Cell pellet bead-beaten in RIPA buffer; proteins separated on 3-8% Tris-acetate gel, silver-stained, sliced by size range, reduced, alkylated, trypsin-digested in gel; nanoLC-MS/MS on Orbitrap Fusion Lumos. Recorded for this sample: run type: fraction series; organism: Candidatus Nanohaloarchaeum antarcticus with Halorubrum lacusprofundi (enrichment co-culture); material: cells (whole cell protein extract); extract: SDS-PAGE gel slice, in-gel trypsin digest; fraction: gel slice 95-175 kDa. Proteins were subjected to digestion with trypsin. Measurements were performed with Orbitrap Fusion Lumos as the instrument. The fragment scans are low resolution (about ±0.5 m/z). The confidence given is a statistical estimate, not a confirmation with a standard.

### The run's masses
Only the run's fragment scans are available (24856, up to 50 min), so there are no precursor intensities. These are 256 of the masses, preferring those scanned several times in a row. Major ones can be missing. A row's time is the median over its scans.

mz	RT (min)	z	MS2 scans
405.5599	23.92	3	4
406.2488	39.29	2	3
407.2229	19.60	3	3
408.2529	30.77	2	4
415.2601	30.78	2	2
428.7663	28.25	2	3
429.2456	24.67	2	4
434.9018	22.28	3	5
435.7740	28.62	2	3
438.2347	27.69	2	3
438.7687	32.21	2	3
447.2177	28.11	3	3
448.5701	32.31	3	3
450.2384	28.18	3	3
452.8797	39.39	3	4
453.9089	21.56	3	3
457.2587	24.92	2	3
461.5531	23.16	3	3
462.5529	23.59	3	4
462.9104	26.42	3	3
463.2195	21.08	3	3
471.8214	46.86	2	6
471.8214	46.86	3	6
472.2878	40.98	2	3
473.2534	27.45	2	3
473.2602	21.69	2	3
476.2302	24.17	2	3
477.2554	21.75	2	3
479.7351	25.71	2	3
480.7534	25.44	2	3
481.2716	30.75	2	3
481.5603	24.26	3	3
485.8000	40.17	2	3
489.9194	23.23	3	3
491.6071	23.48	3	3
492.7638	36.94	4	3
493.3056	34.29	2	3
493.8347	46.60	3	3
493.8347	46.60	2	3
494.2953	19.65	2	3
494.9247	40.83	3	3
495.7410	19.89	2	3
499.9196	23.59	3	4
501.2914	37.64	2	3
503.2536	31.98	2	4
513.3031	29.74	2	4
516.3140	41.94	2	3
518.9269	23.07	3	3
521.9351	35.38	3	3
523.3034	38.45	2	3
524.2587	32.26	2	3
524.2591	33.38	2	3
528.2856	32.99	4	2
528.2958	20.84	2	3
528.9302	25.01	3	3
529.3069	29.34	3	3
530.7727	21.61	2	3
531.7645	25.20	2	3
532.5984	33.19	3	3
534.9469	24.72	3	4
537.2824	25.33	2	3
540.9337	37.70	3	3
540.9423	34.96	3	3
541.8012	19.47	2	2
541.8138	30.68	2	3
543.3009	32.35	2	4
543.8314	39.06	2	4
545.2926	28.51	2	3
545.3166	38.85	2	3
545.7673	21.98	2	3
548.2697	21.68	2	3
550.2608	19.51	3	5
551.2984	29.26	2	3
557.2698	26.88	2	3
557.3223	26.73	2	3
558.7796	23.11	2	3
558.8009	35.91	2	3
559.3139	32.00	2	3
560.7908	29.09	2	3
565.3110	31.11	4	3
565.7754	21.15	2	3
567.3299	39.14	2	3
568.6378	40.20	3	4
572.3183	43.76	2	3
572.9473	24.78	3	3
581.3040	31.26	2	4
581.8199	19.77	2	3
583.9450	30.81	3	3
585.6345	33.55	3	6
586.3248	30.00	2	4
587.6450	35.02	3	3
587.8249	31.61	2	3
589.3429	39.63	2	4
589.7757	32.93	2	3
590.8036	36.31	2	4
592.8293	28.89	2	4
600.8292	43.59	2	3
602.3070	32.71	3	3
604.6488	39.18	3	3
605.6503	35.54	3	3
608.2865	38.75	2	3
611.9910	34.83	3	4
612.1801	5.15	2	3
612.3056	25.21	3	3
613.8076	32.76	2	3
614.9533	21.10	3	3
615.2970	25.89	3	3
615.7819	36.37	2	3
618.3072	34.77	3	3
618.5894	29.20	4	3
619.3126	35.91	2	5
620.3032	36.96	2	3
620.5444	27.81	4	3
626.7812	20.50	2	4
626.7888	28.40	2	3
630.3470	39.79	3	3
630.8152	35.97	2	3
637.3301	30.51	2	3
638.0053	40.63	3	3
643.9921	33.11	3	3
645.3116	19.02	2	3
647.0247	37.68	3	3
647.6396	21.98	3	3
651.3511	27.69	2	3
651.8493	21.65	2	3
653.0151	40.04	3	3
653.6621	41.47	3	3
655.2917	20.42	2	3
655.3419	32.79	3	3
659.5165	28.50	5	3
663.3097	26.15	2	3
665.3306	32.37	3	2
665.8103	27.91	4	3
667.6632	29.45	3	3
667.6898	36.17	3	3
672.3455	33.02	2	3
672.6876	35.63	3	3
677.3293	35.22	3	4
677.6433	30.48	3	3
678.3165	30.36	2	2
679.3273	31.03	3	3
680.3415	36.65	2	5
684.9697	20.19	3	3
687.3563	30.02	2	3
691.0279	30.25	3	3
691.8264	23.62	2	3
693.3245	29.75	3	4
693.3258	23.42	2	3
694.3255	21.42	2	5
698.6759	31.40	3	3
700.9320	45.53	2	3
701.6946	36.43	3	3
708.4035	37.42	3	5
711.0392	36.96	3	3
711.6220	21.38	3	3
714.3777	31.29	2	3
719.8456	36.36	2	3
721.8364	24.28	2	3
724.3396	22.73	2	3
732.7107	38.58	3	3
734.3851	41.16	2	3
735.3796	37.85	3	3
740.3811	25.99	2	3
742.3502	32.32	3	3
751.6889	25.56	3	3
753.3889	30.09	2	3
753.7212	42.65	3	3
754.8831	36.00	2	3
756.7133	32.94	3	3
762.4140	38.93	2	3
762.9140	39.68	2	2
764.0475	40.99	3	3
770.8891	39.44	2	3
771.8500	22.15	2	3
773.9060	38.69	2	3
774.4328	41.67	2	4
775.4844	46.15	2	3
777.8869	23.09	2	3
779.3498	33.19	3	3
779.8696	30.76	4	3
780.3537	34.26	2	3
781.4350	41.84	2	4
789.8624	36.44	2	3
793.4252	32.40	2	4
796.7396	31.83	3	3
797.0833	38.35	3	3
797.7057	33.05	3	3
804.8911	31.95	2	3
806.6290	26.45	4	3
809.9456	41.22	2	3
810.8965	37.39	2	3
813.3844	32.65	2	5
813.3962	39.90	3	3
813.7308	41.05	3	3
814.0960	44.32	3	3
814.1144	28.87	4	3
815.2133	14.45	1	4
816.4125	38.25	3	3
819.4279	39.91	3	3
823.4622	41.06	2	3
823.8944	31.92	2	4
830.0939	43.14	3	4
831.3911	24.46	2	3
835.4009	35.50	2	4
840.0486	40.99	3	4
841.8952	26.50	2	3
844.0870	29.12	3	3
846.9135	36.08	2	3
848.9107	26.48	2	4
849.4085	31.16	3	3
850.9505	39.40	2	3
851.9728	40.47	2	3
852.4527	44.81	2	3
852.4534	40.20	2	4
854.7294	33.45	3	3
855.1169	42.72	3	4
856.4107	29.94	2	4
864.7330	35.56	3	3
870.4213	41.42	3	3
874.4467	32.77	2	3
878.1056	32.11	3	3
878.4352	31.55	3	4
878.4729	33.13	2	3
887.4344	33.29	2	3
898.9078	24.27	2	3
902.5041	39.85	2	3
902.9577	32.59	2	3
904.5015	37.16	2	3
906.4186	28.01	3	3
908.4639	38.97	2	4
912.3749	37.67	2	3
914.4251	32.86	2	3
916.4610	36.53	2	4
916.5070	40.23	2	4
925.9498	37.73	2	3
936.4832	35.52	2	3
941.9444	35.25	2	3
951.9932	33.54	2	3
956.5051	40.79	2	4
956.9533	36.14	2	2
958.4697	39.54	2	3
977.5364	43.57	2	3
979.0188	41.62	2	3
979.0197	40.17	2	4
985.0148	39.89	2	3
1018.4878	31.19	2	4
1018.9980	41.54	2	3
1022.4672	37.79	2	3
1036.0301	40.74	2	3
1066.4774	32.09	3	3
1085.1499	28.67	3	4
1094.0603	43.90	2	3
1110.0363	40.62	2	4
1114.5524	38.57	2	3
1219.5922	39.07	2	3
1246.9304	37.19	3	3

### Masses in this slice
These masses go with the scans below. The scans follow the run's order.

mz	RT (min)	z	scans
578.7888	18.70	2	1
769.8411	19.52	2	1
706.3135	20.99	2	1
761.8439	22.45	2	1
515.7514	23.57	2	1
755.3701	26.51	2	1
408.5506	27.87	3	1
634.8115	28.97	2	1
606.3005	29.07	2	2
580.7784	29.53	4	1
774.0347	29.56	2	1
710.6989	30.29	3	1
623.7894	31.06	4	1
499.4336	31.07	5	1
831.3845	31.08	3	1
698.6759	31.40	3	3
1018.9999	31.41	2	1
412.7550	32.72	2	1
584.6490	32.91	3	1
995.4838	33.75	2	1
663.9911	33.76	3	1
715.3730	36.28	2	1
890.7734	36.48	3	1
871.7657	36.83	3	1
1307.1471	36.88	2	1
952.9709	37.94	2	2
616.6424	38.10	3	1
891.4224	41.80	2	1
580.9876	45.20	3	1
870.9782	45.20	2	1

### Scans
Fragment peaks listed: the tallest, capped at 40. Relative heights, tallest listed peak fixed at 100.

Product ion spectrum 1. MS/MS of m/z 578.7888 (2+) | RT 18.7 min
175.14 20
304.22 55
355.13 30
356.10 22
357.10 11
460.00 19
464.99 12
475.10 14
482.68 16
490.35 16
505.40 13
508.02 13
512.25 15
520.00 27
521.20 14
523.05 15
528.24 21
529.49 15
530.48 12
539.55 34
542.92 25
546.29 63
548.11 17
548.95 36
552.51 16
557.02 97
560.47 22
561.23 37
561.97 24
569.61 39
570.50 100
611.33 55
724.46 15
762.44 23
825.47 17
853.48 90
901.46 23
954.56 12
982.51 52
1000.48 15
Identified fragments:
mz,ion
853.48,b7+
546.29,y4+
304.22,y2+
611.33,b5+
982.51,b8+
569.61,prec-H2O++
762.44,y6+
901.46,y7-NH3+
528.24,y8++ or y4-H2O+
175.14,y1+
460.00,y7++
825.47,a7+
724.46,b6+
What it could be:
* THRTDIEER: 99%

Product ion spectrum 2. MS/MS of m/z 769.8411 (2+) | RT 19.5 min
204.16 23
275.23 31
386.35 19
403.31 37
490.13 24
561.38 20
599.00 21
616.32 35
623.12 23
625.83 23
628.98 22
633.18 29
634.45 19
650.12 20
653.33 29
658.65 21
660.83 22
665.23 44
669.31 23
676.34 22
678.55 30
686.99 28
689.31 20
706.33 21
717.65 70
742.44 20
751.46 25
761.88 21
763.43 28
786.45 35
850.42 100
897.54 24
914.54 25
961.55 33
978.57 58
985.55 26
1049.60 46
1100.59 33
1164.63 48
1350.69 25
Identified fragments:
mz,ion
850.42,y8+
978.57,y9+
1164.63,y11+
1049.60,y10+
403.31,y4+
616.32,y6+
961.55,y9-NH3+
275.23,y3+
763.43,y7+
1350.69,y13+
490.13,b5+ or y9++
204.16,y2+
689.31,b7+
561.38,b6+
386.35,y4-NH3+
What it could be:
* TSGEDAQSM(ox)NVQAGK: 99%

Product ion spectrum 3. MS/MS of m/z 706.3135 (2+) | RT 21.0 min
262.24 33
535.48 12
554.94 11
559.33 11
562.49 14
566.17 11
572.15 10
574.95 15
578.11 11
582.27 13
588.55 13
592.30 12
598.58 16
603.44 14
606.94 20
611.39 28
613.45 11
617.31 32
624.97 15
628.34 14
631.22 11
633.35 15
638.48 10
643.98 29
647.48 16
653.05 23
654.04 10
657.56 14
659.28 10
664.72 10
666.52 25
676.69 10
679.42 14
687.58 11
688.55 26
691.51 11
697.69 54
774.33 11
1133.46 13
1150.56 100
Identified fragments:
mz,ion
1150.56,b12+
697.69,prec-H2O++
262.24,y2+
617.31,a7+
628.34,b7-NH3+ or y13++
1133.46,b12-NH3+
774.33,b8+
638.48,y6+
What it could be:
* RGGSAESEGGFDSR: 60%

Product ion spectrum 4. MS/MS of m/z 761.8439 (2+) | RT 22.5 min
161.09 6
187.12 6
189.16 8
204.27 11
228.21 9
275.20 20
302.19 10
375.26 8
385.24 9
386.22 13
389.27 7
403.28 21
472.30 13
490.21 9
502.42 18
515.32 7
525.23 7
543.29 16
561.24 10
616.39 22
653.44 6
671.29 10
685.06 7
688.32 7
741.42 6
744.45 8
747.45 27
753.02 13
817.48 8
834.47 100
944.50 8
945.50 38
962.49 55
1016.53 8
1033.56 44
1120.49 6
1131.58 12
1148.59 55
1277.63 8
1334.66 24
Relative to scan 2, the neutral mass is about 15.99 Da lighter. The peaks in common include that scan's b6+, y2+, y3+, y4+ and y6+. Shifted by that mass: scan 2's y7+ to 747.45, y8+ to 834.47, y9+ to 962.49, y10+ to 1033.56, y11+ to 1148.59.
Identified fragments:
mz,ion
834.47,y8+
1148.59,y11+
962.49,y9+
1033.56,y10+
945.50,y9-NH3+
747.45,y7+
1334.66,y13+
616.39,y6+
403.28,y4+
275.20,y3+
502.42,y5+
543.29,b6-H2O+
472.30,b5-H2O+
753.02,prec-H2O++
386.22,y4-NH3+
1131.58,y11-NH3+
204.27,y2+
671.29,b7-H2O+
561.24,b6+
228.21,b3-H2O+
385.24,y4-H2O+
490.21,b5+
1277.63,y12+
1016.53,y10-NH3+
375.26,b4+
944.50,y9-H2O+
817.48,y8-NH3+
189.16,b2+
1120.49,b11+
161.09,a2+
187.12,y2-NH3+
What it could be:
* TSGEDAQSMNVQAGK: 99%

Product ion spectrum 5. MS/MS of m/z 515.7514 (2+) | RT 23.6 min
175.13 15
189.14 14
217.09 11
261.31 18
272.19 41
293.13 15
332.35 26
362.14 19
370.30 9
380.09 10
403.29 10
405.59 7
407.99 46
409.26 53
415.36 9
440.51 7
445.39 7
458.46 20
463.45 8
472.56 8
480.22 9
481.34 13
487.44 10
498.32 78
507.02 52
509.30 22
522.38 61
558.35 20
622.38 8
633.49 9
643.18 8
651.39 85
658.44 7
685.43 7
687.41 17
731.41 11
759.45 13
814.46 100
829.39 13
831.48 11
Identified fragments:
mz,ion
814.46,y6+
651.39,y5+
522.38,y4+
409.26,y3+
507.02,prec-H2O++
407.99,y6++
272.19,y2+
509.30,b4+
458.46,y7++
362.14,b3-H2O+
175.13,y1+
189.14,a2+
759.45,b6+
217.09,b2+
731.41,a6+
380.09,b3+
622.38,b5+
What it could be:
* DTYELHPR: 99%

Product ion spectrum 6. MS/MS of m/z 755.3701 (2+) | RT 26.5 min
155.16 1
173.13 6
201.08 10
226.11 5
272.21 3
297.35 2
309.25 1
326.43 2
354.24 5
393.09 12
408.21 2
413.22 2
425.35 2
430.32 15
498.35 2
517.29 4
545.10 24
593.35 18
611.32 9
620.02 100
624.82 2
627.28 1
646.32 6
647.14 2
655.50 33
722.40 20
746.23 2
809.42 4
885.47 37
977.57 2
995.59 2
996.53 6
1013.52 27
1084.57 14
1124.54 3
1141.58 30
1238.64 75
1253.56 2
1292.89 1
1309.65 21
Identified fragments:
mz,ion
620.02,y11++
1238.64,y11+
885.47,y7+
655.50,y12++
1141.58,y10+
1013.52,y8+
1309.65,y12+
722.40,y6+
593.35,y5+
430.32,y4+
1084.57,y9+
201.08,b2+
646.32,y12-H2O++
173.13,a2+
996.53,y8-NH3+
272.21,b3+
1124.54,y10-NH3+
995.59,y8-H2O+
498.35,y8-H2O++
413.22,y4-NH3+
What it could be:
* TVAPGAQYEYPASR: 99%

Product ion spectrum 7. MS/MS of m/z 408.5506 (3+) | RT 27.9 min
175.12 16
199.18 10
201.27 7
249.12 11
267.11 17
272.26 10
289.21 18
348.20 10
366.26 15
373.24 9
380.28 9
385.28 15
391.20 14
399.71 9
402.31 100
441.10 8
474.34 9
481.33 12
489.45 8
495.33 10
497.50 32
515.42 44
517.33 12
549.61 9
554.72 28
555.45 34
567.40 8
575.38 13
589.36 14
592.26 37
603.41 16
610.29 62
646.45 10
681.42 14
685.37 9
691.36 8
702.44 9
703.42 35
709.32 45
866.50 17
Identified fragments:
mz,ion
402.31,y3+
610.29,b5+
709.32,b6+
515.42,y4+
592.26,b5-H2O+
289.21,y2+
267.11,b2+
175.12,y1+
385.28,y3-NH3+
366.26,b3+
249.12,b2-H2O+
348.20,b3-H2O+
495.33,b4+
272.26,y2-NH3+
691.36,b6-H2O+
What it could be:
* EHVEDVILNR: 99%

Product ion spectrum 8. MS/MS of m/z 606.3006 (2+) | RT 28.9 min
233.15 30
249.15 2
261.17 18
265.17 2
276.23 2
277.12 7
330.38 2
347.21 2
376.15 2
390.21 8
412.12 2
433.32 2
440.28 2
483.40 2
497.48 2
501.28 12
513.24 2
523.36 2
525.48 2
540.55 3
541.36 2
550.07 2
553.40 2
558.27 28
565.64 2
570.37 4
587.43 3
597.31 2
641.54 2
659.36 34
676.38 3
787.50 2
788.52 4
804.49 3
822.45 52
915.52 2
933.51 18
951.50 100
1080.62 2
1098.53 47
Identified fragments:
mz,ion
951.50,y9+
822.45,y8+
1098.53,y10+
659.36,y7+
233.15,a2+
558.27,y6+
261.17,b2+
933.51,y9-H2O+
501.28,y5+
390.21,b3+
804.49,y8-H2O+
1080.62,y10-H2O+
276.23,y2+
347.21,y3+
What it could be:
* IFEYTGPGAEK: 99%

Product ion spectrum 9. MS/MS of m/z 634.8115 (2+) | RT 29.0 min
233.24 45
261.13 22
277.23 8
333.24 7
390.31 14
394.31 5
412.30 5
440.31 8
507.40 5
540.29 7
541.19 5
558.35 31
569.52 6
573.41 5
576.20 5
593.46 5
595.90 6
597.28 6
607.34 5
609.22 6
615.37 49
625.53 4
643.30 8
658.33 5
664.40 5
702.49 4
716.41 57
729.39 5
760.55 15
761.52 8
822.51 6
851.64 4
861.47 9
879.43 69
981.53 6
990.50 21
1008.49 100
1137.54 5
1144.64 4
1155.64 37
Against scan 8, the neutral mass is about 57.02 Da heavier. The peaks in common include scan 8's b2+ and b3+. Moved by the same mass: scan 8's y2+ to 333.24, y5+ to 558.35, y6+ to 615.37, y7+ to 716.41, y8+ to 879.43.
Identified fragments:
mz,ion
1008.49,y9+
879.43,y8+
716.41,y7+
615.37,y6+
233.24,a2+
1155.64,y10+
558.35,y5+
261.13,b2+
990.50,y9-H2O+
390.31,b3+
861.47,y8-H2O+
440.31,y8++
540.29,y5-H2O+
333.24,y2+
597.28,y6-H2O+
1137.54,y10-H2O+
What it could be:
* IFEYTGPGAE(cam)K: 70%

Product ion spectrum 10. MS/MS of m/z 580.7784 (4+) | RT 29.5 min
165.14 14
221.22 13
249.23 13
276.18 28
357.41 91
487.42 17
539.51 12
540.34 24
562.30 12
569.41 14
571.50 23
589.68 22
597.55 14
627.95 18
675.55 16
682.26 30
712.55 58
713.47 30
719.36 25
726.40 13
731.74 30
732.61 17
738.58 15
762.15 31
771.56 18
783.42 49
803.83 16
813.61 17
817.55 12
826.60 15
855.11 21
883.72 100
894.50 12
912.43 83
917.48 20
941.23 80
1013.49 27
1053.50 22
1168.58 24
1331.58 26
Identified fragments:
mz,ion
883.72,y16++
357.41,y6++
941.23,y17++
712.55,y12++
762.15,y13++
682.26,y18+++
276.18,b2+
1013.49,y18-H2O++
589.68,y16+++
855.11,y15++
627.95,y17+++
487.42,y4+
803.83,b14++
826.60,y14++
597.55,y10++
817.55,y14-H2O++
What it could be:
* FQYDGGEVTEHDLDPEIKAR as its M+1 isotope: 99%

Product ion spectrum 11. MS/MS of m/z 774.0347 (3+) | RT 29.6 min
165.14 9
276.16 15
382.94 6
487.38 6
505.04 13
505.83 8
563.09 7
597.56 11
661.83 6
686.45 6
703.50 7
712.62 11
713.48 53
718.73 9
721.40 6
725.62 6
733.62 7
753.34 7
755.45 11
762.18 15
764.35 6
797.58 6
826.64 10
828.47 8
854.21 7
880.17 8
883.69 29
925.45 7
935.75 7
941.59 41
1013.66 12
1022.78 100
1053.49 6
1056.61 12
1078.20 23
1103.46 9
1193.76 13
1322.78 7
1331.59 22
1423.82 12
Identified fragments:
mz,ion
1022.78,y18++
713.48,y6+
941.59,y8+
883.69,y16++
762.18,y13++
276.16,b2+
1193.76,y10+
1013.66,y18-H2O++
1423.82,y12+
1056.61,y9+
597.56,y10++
712.62,y12++
826.64,y14++
828.47,y7+
703.50,y12-H2O++
1322.78,y11+
661.83,y11++
487.38,y4+
What it could be:
* FQYDGGEVTEHDLDPEIKAR as its M+1 isotope: 99%

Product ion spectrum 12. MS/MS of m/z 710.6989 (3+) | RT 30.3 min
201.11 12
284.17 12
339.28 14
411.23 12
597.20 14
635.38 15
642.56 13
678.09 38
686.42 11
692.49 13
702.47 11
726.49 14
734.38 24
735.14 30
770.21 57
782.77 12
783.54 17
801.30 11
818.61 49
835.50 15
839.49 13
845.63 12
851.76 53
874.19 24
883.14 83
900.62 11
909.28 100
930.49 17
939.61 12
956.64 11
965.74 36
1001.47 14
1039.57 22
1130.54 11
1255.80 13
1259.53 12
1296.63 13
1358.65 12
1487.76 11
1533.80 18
Identified fragments:
mz,ion
909.28,y16++
770.21,y14++
851.76,y15++
678.09,y12++
965.74,y17++
734.38,y13++
1533.80,b14+
783.54,y7+
635.38,a6+
1001.47,y18++
597.20,y5+
642.56,y11++
411.23,b4-H2O+
201.11,b2+
284.17,y2+
956.64,y17-H2O++
What it could be:
* EAIDYALANDRDSVTLVHK: 99%

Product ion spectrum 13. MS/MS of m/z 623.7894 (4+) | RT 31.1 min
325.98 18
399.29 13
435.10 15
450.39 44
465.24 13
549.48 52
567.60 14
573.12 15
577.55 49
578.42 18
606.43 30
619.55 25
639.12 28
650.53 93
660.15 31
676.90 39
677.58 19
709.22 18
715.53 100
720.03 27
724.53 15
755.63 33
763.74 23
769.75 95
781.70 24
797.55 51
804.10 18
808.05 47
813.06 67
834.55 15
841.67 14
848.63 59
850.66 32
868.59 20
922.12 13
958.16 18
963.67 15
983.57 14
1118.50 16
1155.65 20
Identified fragments:
mz,ion
769.75,y19+++
650.53,y5+
813.06,b14++
848.63,b15++
549.48,y4+
797.55,y6+
808.05,y20+++
450.39,y3+
676.90,y17+++
755.63,b13++
850.66,y14++
660.15,y11++
639.12,y16+++
619.55,prec-H2O++++
1155.65,y10+
868.59,y7+
958.16,y16++
325.98,y5++
804.10,b14-H2O++
963.67,b17-H2O++
724.53,y12++
983.57,y8+
567.60,y14+++
841.67,y14-H2O++
922.12,b16++
465.24,b4+
399.29,y6++
What it could be:
* ADYDLSKHDEYGDDAFTVFKR: 99%

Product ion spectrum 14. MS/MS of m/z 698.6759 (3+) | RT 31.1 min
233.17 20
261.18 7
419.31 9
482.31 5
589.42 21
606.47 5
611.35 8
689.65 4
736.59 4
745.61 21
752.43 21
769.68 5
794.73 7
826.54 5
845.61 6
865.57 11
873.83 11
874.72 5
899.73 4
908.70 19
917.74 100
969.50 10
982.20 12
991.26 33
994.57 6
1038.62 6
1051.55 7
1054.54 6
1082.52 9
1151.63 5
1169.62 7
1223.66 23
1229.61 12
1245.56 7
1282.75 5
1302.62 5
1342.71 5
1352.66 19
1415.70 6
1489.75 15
Identified fragments:
mz,ion
917.74,y17++
991.26,y18++
1223.66,y11+
752.43,y7+
589.42,y6+
745.61,y13++
233.17,a2+
908.70,y17-H2O++
1352.66,y12+
1489.75,y13+
982.20,y18-H2O++
1229.61,b11+
865.57,y8+
873.83,y16++
1082.52,b10-H2O+
419.31,y4+
261.18,b2+
845.61,y15++
994.57,y9+
1342.71,b12+
736.59,y13-H2O++
What it could be:
* LFSGTVHEGD(cam)ELYGIGSQK: 40%
* LFSGTVHEGDE(cam)LYGIGSQK: 20%
* LFSGTVHE(cam)GDELYGIGSQK: 10%
* LFSGTVH(cam)EGDELYGIGSQK: 5%
Too few site-determining ions to place the modification firmly.

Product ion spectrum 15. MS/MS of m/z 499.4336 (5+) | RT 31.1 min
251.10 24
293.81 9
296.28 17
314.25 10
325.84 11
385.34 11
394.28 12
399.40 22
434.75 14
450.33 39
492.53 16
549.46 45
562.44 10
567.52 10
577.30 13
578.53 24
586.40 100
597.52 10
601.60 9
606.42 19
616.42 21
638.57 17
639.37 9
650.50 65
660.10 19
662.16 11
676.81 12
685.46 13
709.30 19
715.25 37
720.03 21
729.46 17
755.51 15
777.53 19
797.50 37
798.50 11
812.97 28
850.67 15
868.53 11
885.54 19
Identified fragments:
mz,ion
650.50,y5+
549.46,y4+
450.33,y3+
715.25,y18+++
797.50,y6+
812.97,b14++
578.53,y10++
399.40,y6++
660.10,y11++
492.53,y8++
755.51,b13++
850.67,y14++
798.50,y6+ isotope
325.84,y5++
868.53,y7+
What it could be:
* ADYDLSKHDEYGDDAFTVFKR as its M+1 isotope: 99%

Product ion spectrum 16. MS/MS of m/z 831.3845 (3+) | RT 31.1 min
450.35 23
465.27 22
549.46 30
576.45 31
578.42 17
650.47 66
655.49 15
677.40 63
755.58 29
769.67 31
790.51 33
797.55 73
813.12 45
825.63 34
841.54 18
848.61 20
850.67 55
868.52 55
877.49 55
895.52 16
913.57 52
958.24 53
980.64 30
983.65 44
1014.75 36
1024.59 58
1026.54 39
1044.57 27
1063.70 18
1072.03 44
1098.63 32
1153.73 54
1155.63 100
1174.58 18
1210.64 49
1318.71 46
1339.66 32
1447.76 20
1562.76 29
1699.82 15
Same neutral mass as scan 13, at another charge and at about the same time. The peaks in common include scan 13's y5+, y6+, y7+, y8+, y10+, y14++, y16++ and y19+++.
Identified fragments:
mz,ion
1155.63,y10+
797.55,y6+
650.47,y5+
850.67,y14++
868.52,y7+
1153.73,y19++
958.24,y16++
1318.71,y11+
813.12,b14++
983.65,y8+
1072.03,y18++
1014.75,y17++
825.63,prec-H2O+++
1098.63,y9+
769.67,y19+++
549.46,y4+
1562.76,y13+
755.58,b13++
450.35,y3+
465.27,b4+
1447.76,y12+
848.61,b15++
1174.58,b10+
841.54,y14-H2O++
578.42,y10++ or b5+
1699.82,y14+
What it could be:
* ADYDLSKHDEYGDDAFTVFKR: 99%

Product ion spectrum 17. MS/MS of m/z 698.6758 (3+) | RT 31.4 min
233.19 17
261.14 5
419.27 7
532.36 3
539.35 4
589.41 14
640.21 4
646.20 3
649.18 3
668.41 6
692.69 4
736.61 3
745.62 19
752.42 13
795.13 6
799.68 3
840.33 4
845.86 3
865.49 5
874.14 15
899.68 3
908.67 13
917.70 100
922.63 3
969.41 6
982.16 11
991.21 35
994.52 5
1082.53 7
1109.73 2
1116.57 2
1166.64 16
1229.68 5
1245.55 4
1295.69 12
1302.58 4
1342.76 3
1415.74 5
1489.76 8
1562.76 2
Identified fragments:
mz,ion
917.70,y17++
991.21,y18++
745.62,y13++
233.19,a2+
1166.64,y11+
874.14,y16++
589.41,y6+
752.42,y7+
908.67,y17-H2O++
1295.69,y12+
982.16,y18-H2O++
1489.76,y13+
419.27,y4+
1082.53,b10-H2O+
795.13,y14++
994.52,y9+
1229.68,b11+
261.14,b2+
865.49,y8+
692.69,prec-H2O+++
1342.76,b12+
532.36,y5+
1562.76,b14+
1109.73,y10+
What it could be:
* LFSGTVH(cam)EGDELYGIGSQK: 65%
* LFSGTVHE(cam)GDELYGIGSQK: 5%
Too few site-determining ions to place the modification firmly.

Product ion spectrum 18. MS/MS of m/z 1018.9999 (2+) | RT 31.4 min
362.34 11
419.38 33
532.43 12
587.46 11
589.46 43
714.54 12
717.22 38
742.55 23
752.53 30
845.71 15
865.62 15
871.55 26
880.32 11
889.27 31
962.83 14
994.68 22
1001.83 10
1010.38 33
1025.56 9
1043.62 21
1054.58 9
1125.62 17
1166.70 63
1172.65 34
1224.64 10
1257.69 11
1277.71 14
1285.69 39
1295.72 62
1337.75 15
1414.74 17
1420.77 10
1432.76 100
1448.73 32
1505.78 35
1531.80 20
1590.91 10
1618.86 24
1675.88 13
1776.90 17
Identified fragments:
mz,ion
1432.76,y13+
1166.70,y11+
1295.72,y12+
589.46,y6+
1285.69,b12+
717.22,y13++
1505.78,b14+
1172.65,b11+
419.38,y4+
1010.38,prec-H2O++
1448.73,b13+
889.27,y17++
752.53,y7+
871.55,b8+
1618.86,b15+
742.55,b7+
994.68,y9+
1043.62,b10+
1531.80,y14+
1414.74,y13-H2O+
1776.90,y17+
845.71,y16++
865.62,y8+
1277.71,y12-H2O+
962.83,y18++
1675.88,b16+
714.54,a7+
532.43,y5+
587.46,b6-H2O+
1257.69,a12+
362.34,y3+
1590.91,a15+
1420.77,a13+
1025.56,b10-H2O+
What it could be:
* LFSGTVHEGDELYGIGSQK: 99%

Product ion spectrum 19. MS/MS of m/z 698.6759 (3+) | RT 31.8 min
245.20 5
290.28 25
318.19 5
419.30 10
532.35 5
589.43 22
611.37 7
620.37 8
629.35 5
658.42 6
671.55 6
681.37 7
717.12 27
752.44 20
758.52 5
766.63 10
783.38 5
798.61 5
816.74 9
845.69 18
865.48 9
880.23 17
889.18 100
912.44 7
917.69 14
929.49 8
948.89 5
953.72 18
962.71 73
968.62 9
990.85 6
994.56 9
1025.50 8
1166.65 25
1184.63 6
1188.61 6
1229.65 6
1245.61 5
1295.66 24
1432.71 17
Compared with scan 18, the neutral mass is about 57.02 Da heavier. The peaks in common include that scan's y9+, y11+, y12+, y13+, y13++, y16++, y17++ and y18++. Shifted by that mass: that scan's b11+ to 1229.65.
Identified fragments:
mz,ion
889.18,y17++
962.71,y18++
717.12,y13++
1166.65,y11+
290.28,a2+
1295.66,y12+
589.43,y6+
752.44,y7+
845.69,y16++
953.72,y18-H2O++
880.23,y17-H2O++
1432.71,y13+
766.63,y14++
419.30,y4+
816.74,y15++
994.56,y9+
865.48,y8+
1229.65,b11+
532.35,y5+
318.19,b2+
What it could be:
* (cam)-LFSGTVHEGDELYGIGSQK: 65%

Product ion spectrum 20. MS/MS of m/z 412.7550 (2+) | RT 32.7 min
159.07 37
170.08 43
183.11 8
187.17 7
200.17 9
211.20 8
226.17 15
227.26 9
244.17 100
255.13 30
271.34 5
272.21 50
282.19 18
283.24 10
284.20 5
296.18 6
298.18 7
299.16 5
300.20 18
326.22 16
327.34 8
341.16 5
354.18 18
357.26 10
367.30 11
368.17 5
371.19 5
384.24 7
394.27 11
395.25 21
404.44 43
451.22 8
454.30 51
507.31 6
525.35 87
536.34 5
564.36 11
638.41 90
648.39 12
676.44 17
Identified fragments:
mz,ion
244.17,y2+
638.41,y6+
525.35,y5+
454.30,y4+
272.21,a2+
282.19,b2-H2O+
354.18,b3-NH3+
300.20,b2+
226.17,y2-H2O+
357.26,y3+
451.22,b4-NH3+
507.31,y5-H2O+
371.19,b3+
What it could be:
* WLAPLPK: 99%

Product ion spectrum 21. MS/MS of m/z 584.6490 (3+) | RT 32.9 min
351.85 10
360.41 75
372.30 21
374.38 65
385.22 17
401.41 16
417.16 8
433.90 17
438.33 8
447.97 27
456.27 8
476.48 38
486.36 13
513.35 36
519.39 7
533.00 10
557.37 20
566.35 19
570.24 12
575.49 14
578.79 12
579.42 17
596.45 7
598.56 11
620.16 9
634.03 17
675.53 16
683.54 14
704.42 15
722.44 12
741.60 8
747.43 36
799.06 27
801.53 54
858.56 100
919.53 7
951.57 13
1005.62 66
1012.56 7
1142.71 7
Identified fragments:
mz,ion
858.56,y8+
1005.62,y9+
374.38,b6++
801.53,y7+
476.48,b8++
747.43,b6+
513.35,b4+
447.97,b7++
557.37,y5+
634.03,b11++
385.22,b3+
401.41,y7++
675.53,y12-H2O++
704.42,y6+
951.57,b8+
486.36,y4+
578.79,prec-H2O+++
598.56,b10++
533.00,y14+++
1142.71,y10+
What it could be:
* RLDQPHFGPFAITPR: 99%

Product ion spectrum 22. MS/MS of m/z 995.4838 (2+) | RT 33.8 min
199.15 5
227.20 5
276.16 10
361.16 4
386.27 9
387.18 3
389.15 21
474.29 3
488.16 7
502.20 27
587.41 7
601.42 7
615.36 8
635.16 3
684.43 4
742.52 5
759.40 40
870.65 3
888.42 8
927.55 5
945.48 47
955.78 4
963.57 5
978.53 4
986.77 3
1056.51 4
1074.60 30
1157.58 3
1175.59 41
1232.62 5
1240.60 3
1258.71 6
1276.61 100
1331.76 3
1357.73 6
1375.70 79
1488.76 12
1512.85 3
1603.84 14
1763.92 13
Identified fragments:
mz,ion
1276.61,y12+
1375.70,y13+
945.48,y9+
1175.59,y11+
759.40,y7+
1074.60,y10+
502.20,b4+
1603.84,y15+
1763.92,y16+
1488.76,y14+
386.27,y4+
615.36,b5+
888.42,y8+
587.41,a5+
1357.73,y13-H2O+
1258.71,y12-H2O+
227.20,b2+
927.55,y9-H2O+
742.52,y7-NH3+
199.15,a2+
1056.51,y10-H2O+
1157.58,y11-H2O+
474.29,a4+
What it could be:
* IIC(cam)DIVTTEGEPFEGGPR: 99%

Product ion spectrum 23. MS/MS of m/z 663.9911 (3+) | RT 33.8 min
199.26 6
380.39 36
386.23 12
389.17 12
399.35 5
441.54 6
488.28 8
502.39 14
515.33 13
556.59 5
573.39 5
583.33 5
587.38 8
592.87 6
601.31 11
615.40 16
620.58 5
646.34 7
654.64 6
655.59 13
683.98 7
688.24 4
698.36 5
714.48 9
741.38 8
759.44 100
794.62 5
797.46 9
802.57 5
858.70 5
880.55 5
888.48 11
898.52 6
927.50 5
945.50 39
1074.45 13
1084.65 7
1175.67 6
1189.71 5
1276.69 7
The same neutral mass as scan 22, in a different charge state and at about the same time. Recurring here: that scan's b5+, y4+, y7+, y8+, y9+, y10+, y11+ and y12+.
Identified fragments:
mz,ion
759.44,y7+
945.50,y9+
380.39,y7++
615.40,b5+
502.39,b4+
515.33,y5+
1074.45,y10+
386.23,y4+
888.48,y8+
797.46,b7-H2O+
714.48,b6+
587.38,a5+
741.38,y7-H2O+
1084.65,b10-H2O+
1276.69,y12+
199.26,a2+
898.52,b8-H2O+
1175.67,y11+
927.50,y9-H2O+
802.57,y15++
What it could be:
* IIC(cam)DIVTTEGEPFEGGPR: 99%

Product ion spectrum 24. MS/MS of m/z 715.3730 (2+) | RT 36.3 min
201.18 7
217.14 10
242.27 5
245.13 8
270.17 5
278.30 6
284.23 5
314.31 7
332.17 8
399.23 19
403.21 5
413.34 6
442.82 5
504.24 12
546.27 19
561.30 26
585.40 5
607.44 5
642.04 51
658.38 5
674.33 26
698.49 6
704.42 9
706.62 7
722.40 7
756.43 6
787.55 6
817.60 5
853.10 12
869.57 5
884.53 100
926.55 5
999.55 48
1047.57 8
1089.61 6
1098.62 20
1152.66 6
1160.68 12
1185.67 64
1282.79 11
Identified fragments:
mz,ion
884.53,y8+
1185.67,y11+
642.04,y12++
999.55,y9+
561.30,y5+
674.33,y6+
1098.62,y10+
546.27,b5+
504.24,y4+
1282.79,y12+
217.14,a2+
245.13,b2+
332.17,b3+
314.31,b3-H2O+
706.62,prec-H2O++
1152.66,b11+
756.43,b7+
278.30,y2+
413.34,b4-H2O+
787.55,y7+
926.55,b9+
442.82,y8++
869.57,b8+
403.21,a4+
What it could be:
* FPSVDPILGPEMK: 99%

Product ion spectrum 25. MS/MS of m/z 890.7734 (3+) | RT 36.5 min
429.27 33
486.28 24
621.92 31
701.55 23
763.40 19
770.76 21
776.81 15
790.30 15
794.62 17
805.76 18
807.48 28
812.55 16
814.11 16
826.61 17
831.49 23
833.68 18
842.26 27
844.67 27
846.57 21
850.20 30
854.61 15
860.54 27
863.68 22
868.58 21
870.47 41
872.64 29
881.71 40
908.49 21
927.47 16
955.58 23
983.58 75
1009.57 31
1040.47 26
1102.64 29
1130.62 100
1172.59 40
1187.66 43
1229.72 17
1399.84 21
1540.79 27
Identified fragments: none made
What it could be: unidentified

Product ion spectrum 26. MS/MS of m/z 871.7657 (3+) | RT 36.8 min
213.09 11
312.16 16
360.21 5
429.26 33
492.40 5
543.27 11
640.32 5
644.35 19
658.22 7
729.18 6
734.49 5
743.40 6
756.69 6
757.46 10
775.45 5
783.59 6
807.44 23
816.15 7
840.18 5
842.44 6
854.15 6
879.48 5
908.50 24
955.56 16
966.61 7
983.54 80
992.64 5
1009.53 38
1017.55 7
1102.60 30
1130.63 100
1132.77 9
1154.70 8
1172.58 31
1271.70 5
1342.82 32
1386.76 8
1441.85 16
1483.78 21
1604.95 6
Identified fragments:
mz,ion
1130.63,b10+
983.54,b9+
1009.53,y10+
429.26,y5+
1342.82,b12+
1172.58,y11+
1102.60,a10+
908.50,y9+
807.44,y8+
1483.78,y14+
644.35,y7+
955.56,a9+
1441.85,b13+
543.27,b5+ or y6+
757.46,b7+
1132.77,b20-H2O++
1386.76,y13+
1154.70,y11-H2O+
658.22,b6+
816.15,y15++
966.61,b9-NH3+
1604.95,b14+
743.40,y20+++
492.40,b9++
640.32,b6-H2O+
992.64,y10-NH3+
What it could be:
* AEADRDVLLFPDVYTTYTNPGAGK: 99%

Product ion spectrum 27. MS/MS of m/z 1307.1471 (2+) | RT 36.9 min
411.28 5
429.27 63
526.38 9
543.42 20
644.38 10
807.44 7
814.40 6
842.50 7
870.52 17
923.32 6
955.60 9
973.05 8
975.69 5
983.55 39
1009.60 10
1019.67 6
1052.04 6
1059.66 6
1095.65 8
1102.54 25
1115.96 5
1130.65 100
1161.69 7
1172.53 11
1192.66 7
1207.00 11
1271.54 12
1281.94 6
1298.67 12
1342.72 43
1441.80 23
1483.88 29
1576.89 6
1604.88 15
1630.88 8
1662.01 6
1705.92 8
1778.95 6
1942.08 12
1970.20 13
The same neutral mass as scan 26, at another charge and at about the same time. The peaks in common include that scan's b13+, b14+, y5+, y7+, y8+, y10+, y11+ and y14+.
Identified fragments:
mz,ion
1130.65,b10+
429.27,y5+
1342.72,b12+
983.55,b9+
1483.88,y14+
1102.54,a10+
1441.80,b13+
543.42,y6+ or b5+
870.52,b8+
1604.88,b14+
1970.20,b17+
1942.08,a17+
1271.54,y12+ or y23++
1172.53,y11+
1207.00,y22++
1009.60,y10+
644.38,y7+
955.60,a9+
526.38,y6-NH3+ or b5-NH3+
1630.88,y15+
1705.92,b15+
842.50,a8+
807.44,y8+
1576.89,a14+
1778.95,a16+
411.28,y5-H2O+
What it could be:
* AEADRDVLLFPDVYTTYTNPGAGK: 99%

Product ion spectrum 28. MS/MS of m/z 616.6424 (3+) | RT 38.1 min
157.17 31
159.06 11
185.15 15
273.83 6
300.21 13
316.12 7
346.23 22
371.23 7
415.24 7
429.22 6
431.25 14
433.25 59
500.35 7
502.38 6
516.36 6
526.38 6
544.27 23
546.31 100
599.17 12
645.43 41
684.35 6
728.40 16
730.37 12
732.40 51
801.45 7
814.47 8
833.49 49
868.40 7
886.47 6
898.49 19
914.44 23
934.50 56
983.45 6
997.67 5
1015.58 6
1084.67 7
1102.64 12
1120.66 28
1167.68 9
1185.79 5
Identified fragments:
mz,ion
546.31,y5+
433.25,y4+
934.50,y9+
732.40,y7+
833.49,y8+
645.43,y6+
157.17,a2+ or y1-H2O+
1120.66,y10+
914.44,b8+
346.23,y3+
728.40,b7+
185.15,b2+
300.21,b3+
730.37,y13-H2O++
1102.64,y10-H2O+
159.06,immonium W
500.35,b5+
371.23,b4+
415.24,y4-H2O+
1015.58,b9+
273.83,y5++
What it could be:
* AIDAEDLWTTSVLSGNR: 99%

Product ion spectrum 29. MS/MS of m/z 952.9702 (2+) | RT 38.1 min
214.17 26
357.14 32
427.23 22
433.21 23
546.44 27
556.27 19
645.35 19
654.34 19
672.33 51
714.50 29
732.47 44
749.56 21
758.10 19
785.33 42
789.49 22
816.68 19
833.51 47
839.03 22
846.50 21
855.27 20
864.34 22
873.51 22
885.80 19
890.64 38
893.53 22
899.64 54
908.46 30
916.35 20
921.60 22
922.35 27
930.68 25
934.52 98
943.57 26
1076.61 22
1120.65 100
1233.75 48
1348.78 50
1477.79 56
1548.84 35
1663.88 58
Identified fragments:
mz,ion
1120.65,y10+
934.52,y9+
1663.88,y15+
1477.79,y13+
672.33,b6+
1348.78,y12+
1233.75,y11+
833.51,y8+
732.47,y7+
785.33,b7+
1548.84,y14+
357.14,b3+
714.50,y7-H2O+
546.44,y5+
214.17,a2+
433.21,y4+
654.34,b6-H2O+
645.35,y6+
What it could be:
* (cam)-AIDAEDLWTTSVLSGNR: 45%
* AID(cam)AEDLWTTSVLSGNR: 25%
Too few site-determining ions to place the modification firmly.

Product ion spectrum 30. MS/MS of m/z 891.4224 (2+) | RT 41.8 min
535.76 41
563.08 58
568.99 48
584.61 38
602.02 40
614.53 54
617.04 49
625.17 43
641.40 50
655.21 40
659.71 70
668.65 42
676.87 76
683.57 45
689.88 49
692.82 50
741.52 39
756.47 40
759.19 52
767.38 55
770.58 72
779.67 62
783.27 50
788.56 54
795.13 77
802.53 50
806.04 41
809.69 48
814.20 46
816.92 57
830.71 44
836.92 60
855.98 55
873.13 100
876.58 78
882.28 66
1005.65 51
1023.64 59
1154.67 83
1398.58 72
Identified fragments:
mz,ion
1154.67,y10+
876.58,y8+
1398.58,y12+
882.28,prec-H2O++
1023.64,y9+
756.47,y13++
What it could be:
* VNGLDEMFDGLESLSR: 70%

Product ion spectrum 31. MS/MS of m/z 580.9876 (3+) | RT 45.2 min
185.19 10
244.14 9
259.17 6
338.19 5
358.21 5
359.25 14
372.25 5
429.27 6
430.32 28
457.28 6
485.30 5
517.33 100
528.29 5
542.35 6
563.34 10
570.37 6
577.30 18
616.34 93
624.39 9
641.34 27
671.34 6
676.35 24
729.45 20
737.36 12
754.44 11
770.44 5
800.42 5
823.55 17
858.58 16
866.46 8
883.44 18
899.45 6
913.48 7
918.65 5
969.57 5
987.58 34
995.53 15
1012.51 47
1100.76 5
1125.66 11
Identified fragments:
mz,ion
517.33,y5+
616.34,y6+
1012.51,b9+
987.58,y9+
430.32,y4+
641.34,b6+
729.45,y7+
883.44,b8+
577.30,y11-H2O++
858.58,y8+
995.53,b9-NH3+
359.25,y3+
737.36,b7-NH3+
1125.66,b10+
754.44,b7+
563.34,b10++
185.19,a2+
624.39,b6-NH3+
866.46,b8-NH3+
570.37,b5+
259.17,y5++
969.57,y9-H2O+
1100.76,y10+
485.30,y9-H2O++
What it could be:
* VINENAIEEIVSAIAR: 99%

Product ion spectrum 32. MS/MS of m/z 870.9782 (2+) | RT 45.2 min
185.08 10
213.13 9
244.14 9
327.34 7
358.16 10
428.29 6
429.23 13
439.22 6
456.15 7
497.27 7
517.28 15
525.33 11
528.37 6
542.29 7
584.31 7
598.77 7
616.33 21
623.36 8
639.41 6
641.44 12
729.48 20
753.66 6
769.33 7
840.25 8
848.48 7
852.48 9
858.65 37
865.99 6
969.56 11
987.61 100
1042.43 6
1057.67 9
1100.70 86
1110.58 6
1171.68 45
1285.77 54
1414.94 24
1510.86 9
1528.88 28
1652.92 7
The same neutral mass as scan 31, in a different charge state and at about the same time. The peaks in common include scan 31's b6+, y5+, y6+, y7+, y8+, y9+ and y10+.
Identified fragments:
mz,ion
987.61,y9+
1100.70,y10+
1285.77,y12+
1171.68,y11+
858.65,y8+
1528.88,y14+
1414.94,y13+
616.33,y6+
729.48,y7+
517.28,y5+
641.44,b6+
969.56,y9-H2O+
185.08,a2+
213.13,b2+
1510.86,y14-H2O+
623.36,b6-H2O+
327.34,b3+
542.29,a5+
456.15,b4+
428.29,a4+
439.22,b4-NH3+
What it could be:
* VINENAIEEIVSAIAR: 99%

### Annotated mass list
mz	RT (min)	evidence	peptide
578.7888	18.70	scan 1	THRTDIEER
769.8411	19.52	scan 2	TSGEDAQSM(ox)NVQAGK
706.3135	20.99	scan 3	RGGSAESEGGFDSR (uncertain)
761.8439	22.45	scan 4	TSGEDAQSMNVQAGK
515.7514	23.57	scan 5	DTYELHPR
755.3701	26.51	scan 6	TVAPGAQYEYPASR
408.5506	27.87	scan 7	EHVEDVILNR
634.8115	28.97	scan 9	IFEYTGPGAE(cam)K (uncertain)
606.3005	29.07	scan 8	IFEYTGPGAEK
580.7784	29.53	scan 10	FQYDGGEVTEHDLDPEIKAR as its M+1 isotope
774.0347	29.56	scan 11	FQYDGGEVTEHDLDPEIKAR as its M+1 isotope
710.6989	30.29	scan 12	EAIDYALANDRDSVTLVHK
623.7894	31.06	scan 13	ADYDLSKHDEYGDDAFTVFKR
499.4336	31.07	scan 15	ADYDLSKHDEYGDDAFTVFKR as its M+1 isotope
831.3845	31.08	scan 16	ADYDLSKHDEYGDDAFTVFKR
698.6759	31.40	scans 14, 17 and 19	LFSGTVH(cam)EGDELYGIGSQK (uncertain)
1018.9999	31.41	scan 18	LFSGTVHEGDELYGIGSQK
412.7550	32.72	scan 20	WLAPLPK
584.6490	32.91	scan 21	RLDQPHFGPFAITPR
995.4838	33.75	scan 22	IIC(cam)DIVTTEGEPFEGGPR
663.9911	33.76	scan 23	IIC(cam)DIVTTEGEPFEGGPR
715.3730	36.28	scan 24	FPSVDPILGPEMK
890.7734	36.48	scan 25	unassigned
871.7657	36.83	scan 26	AEADRDVLLFPDVYTTYTNPGAGK
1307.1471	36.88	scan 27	AEADRDVLLFPDVYTTYTNPGAGK
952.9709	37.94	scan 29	(cam)-AIDAEDLWTTSVLSGNR (only a guess)
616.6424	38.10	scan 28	AIDAEDLWTTSVLSGNR
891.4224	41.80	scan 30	VNGLDEMFDGLESLSR (uncertain)
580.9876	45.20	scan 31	VINENAIEEIVSAIAR
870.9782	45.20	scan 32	VINENAIEEIVSAIAR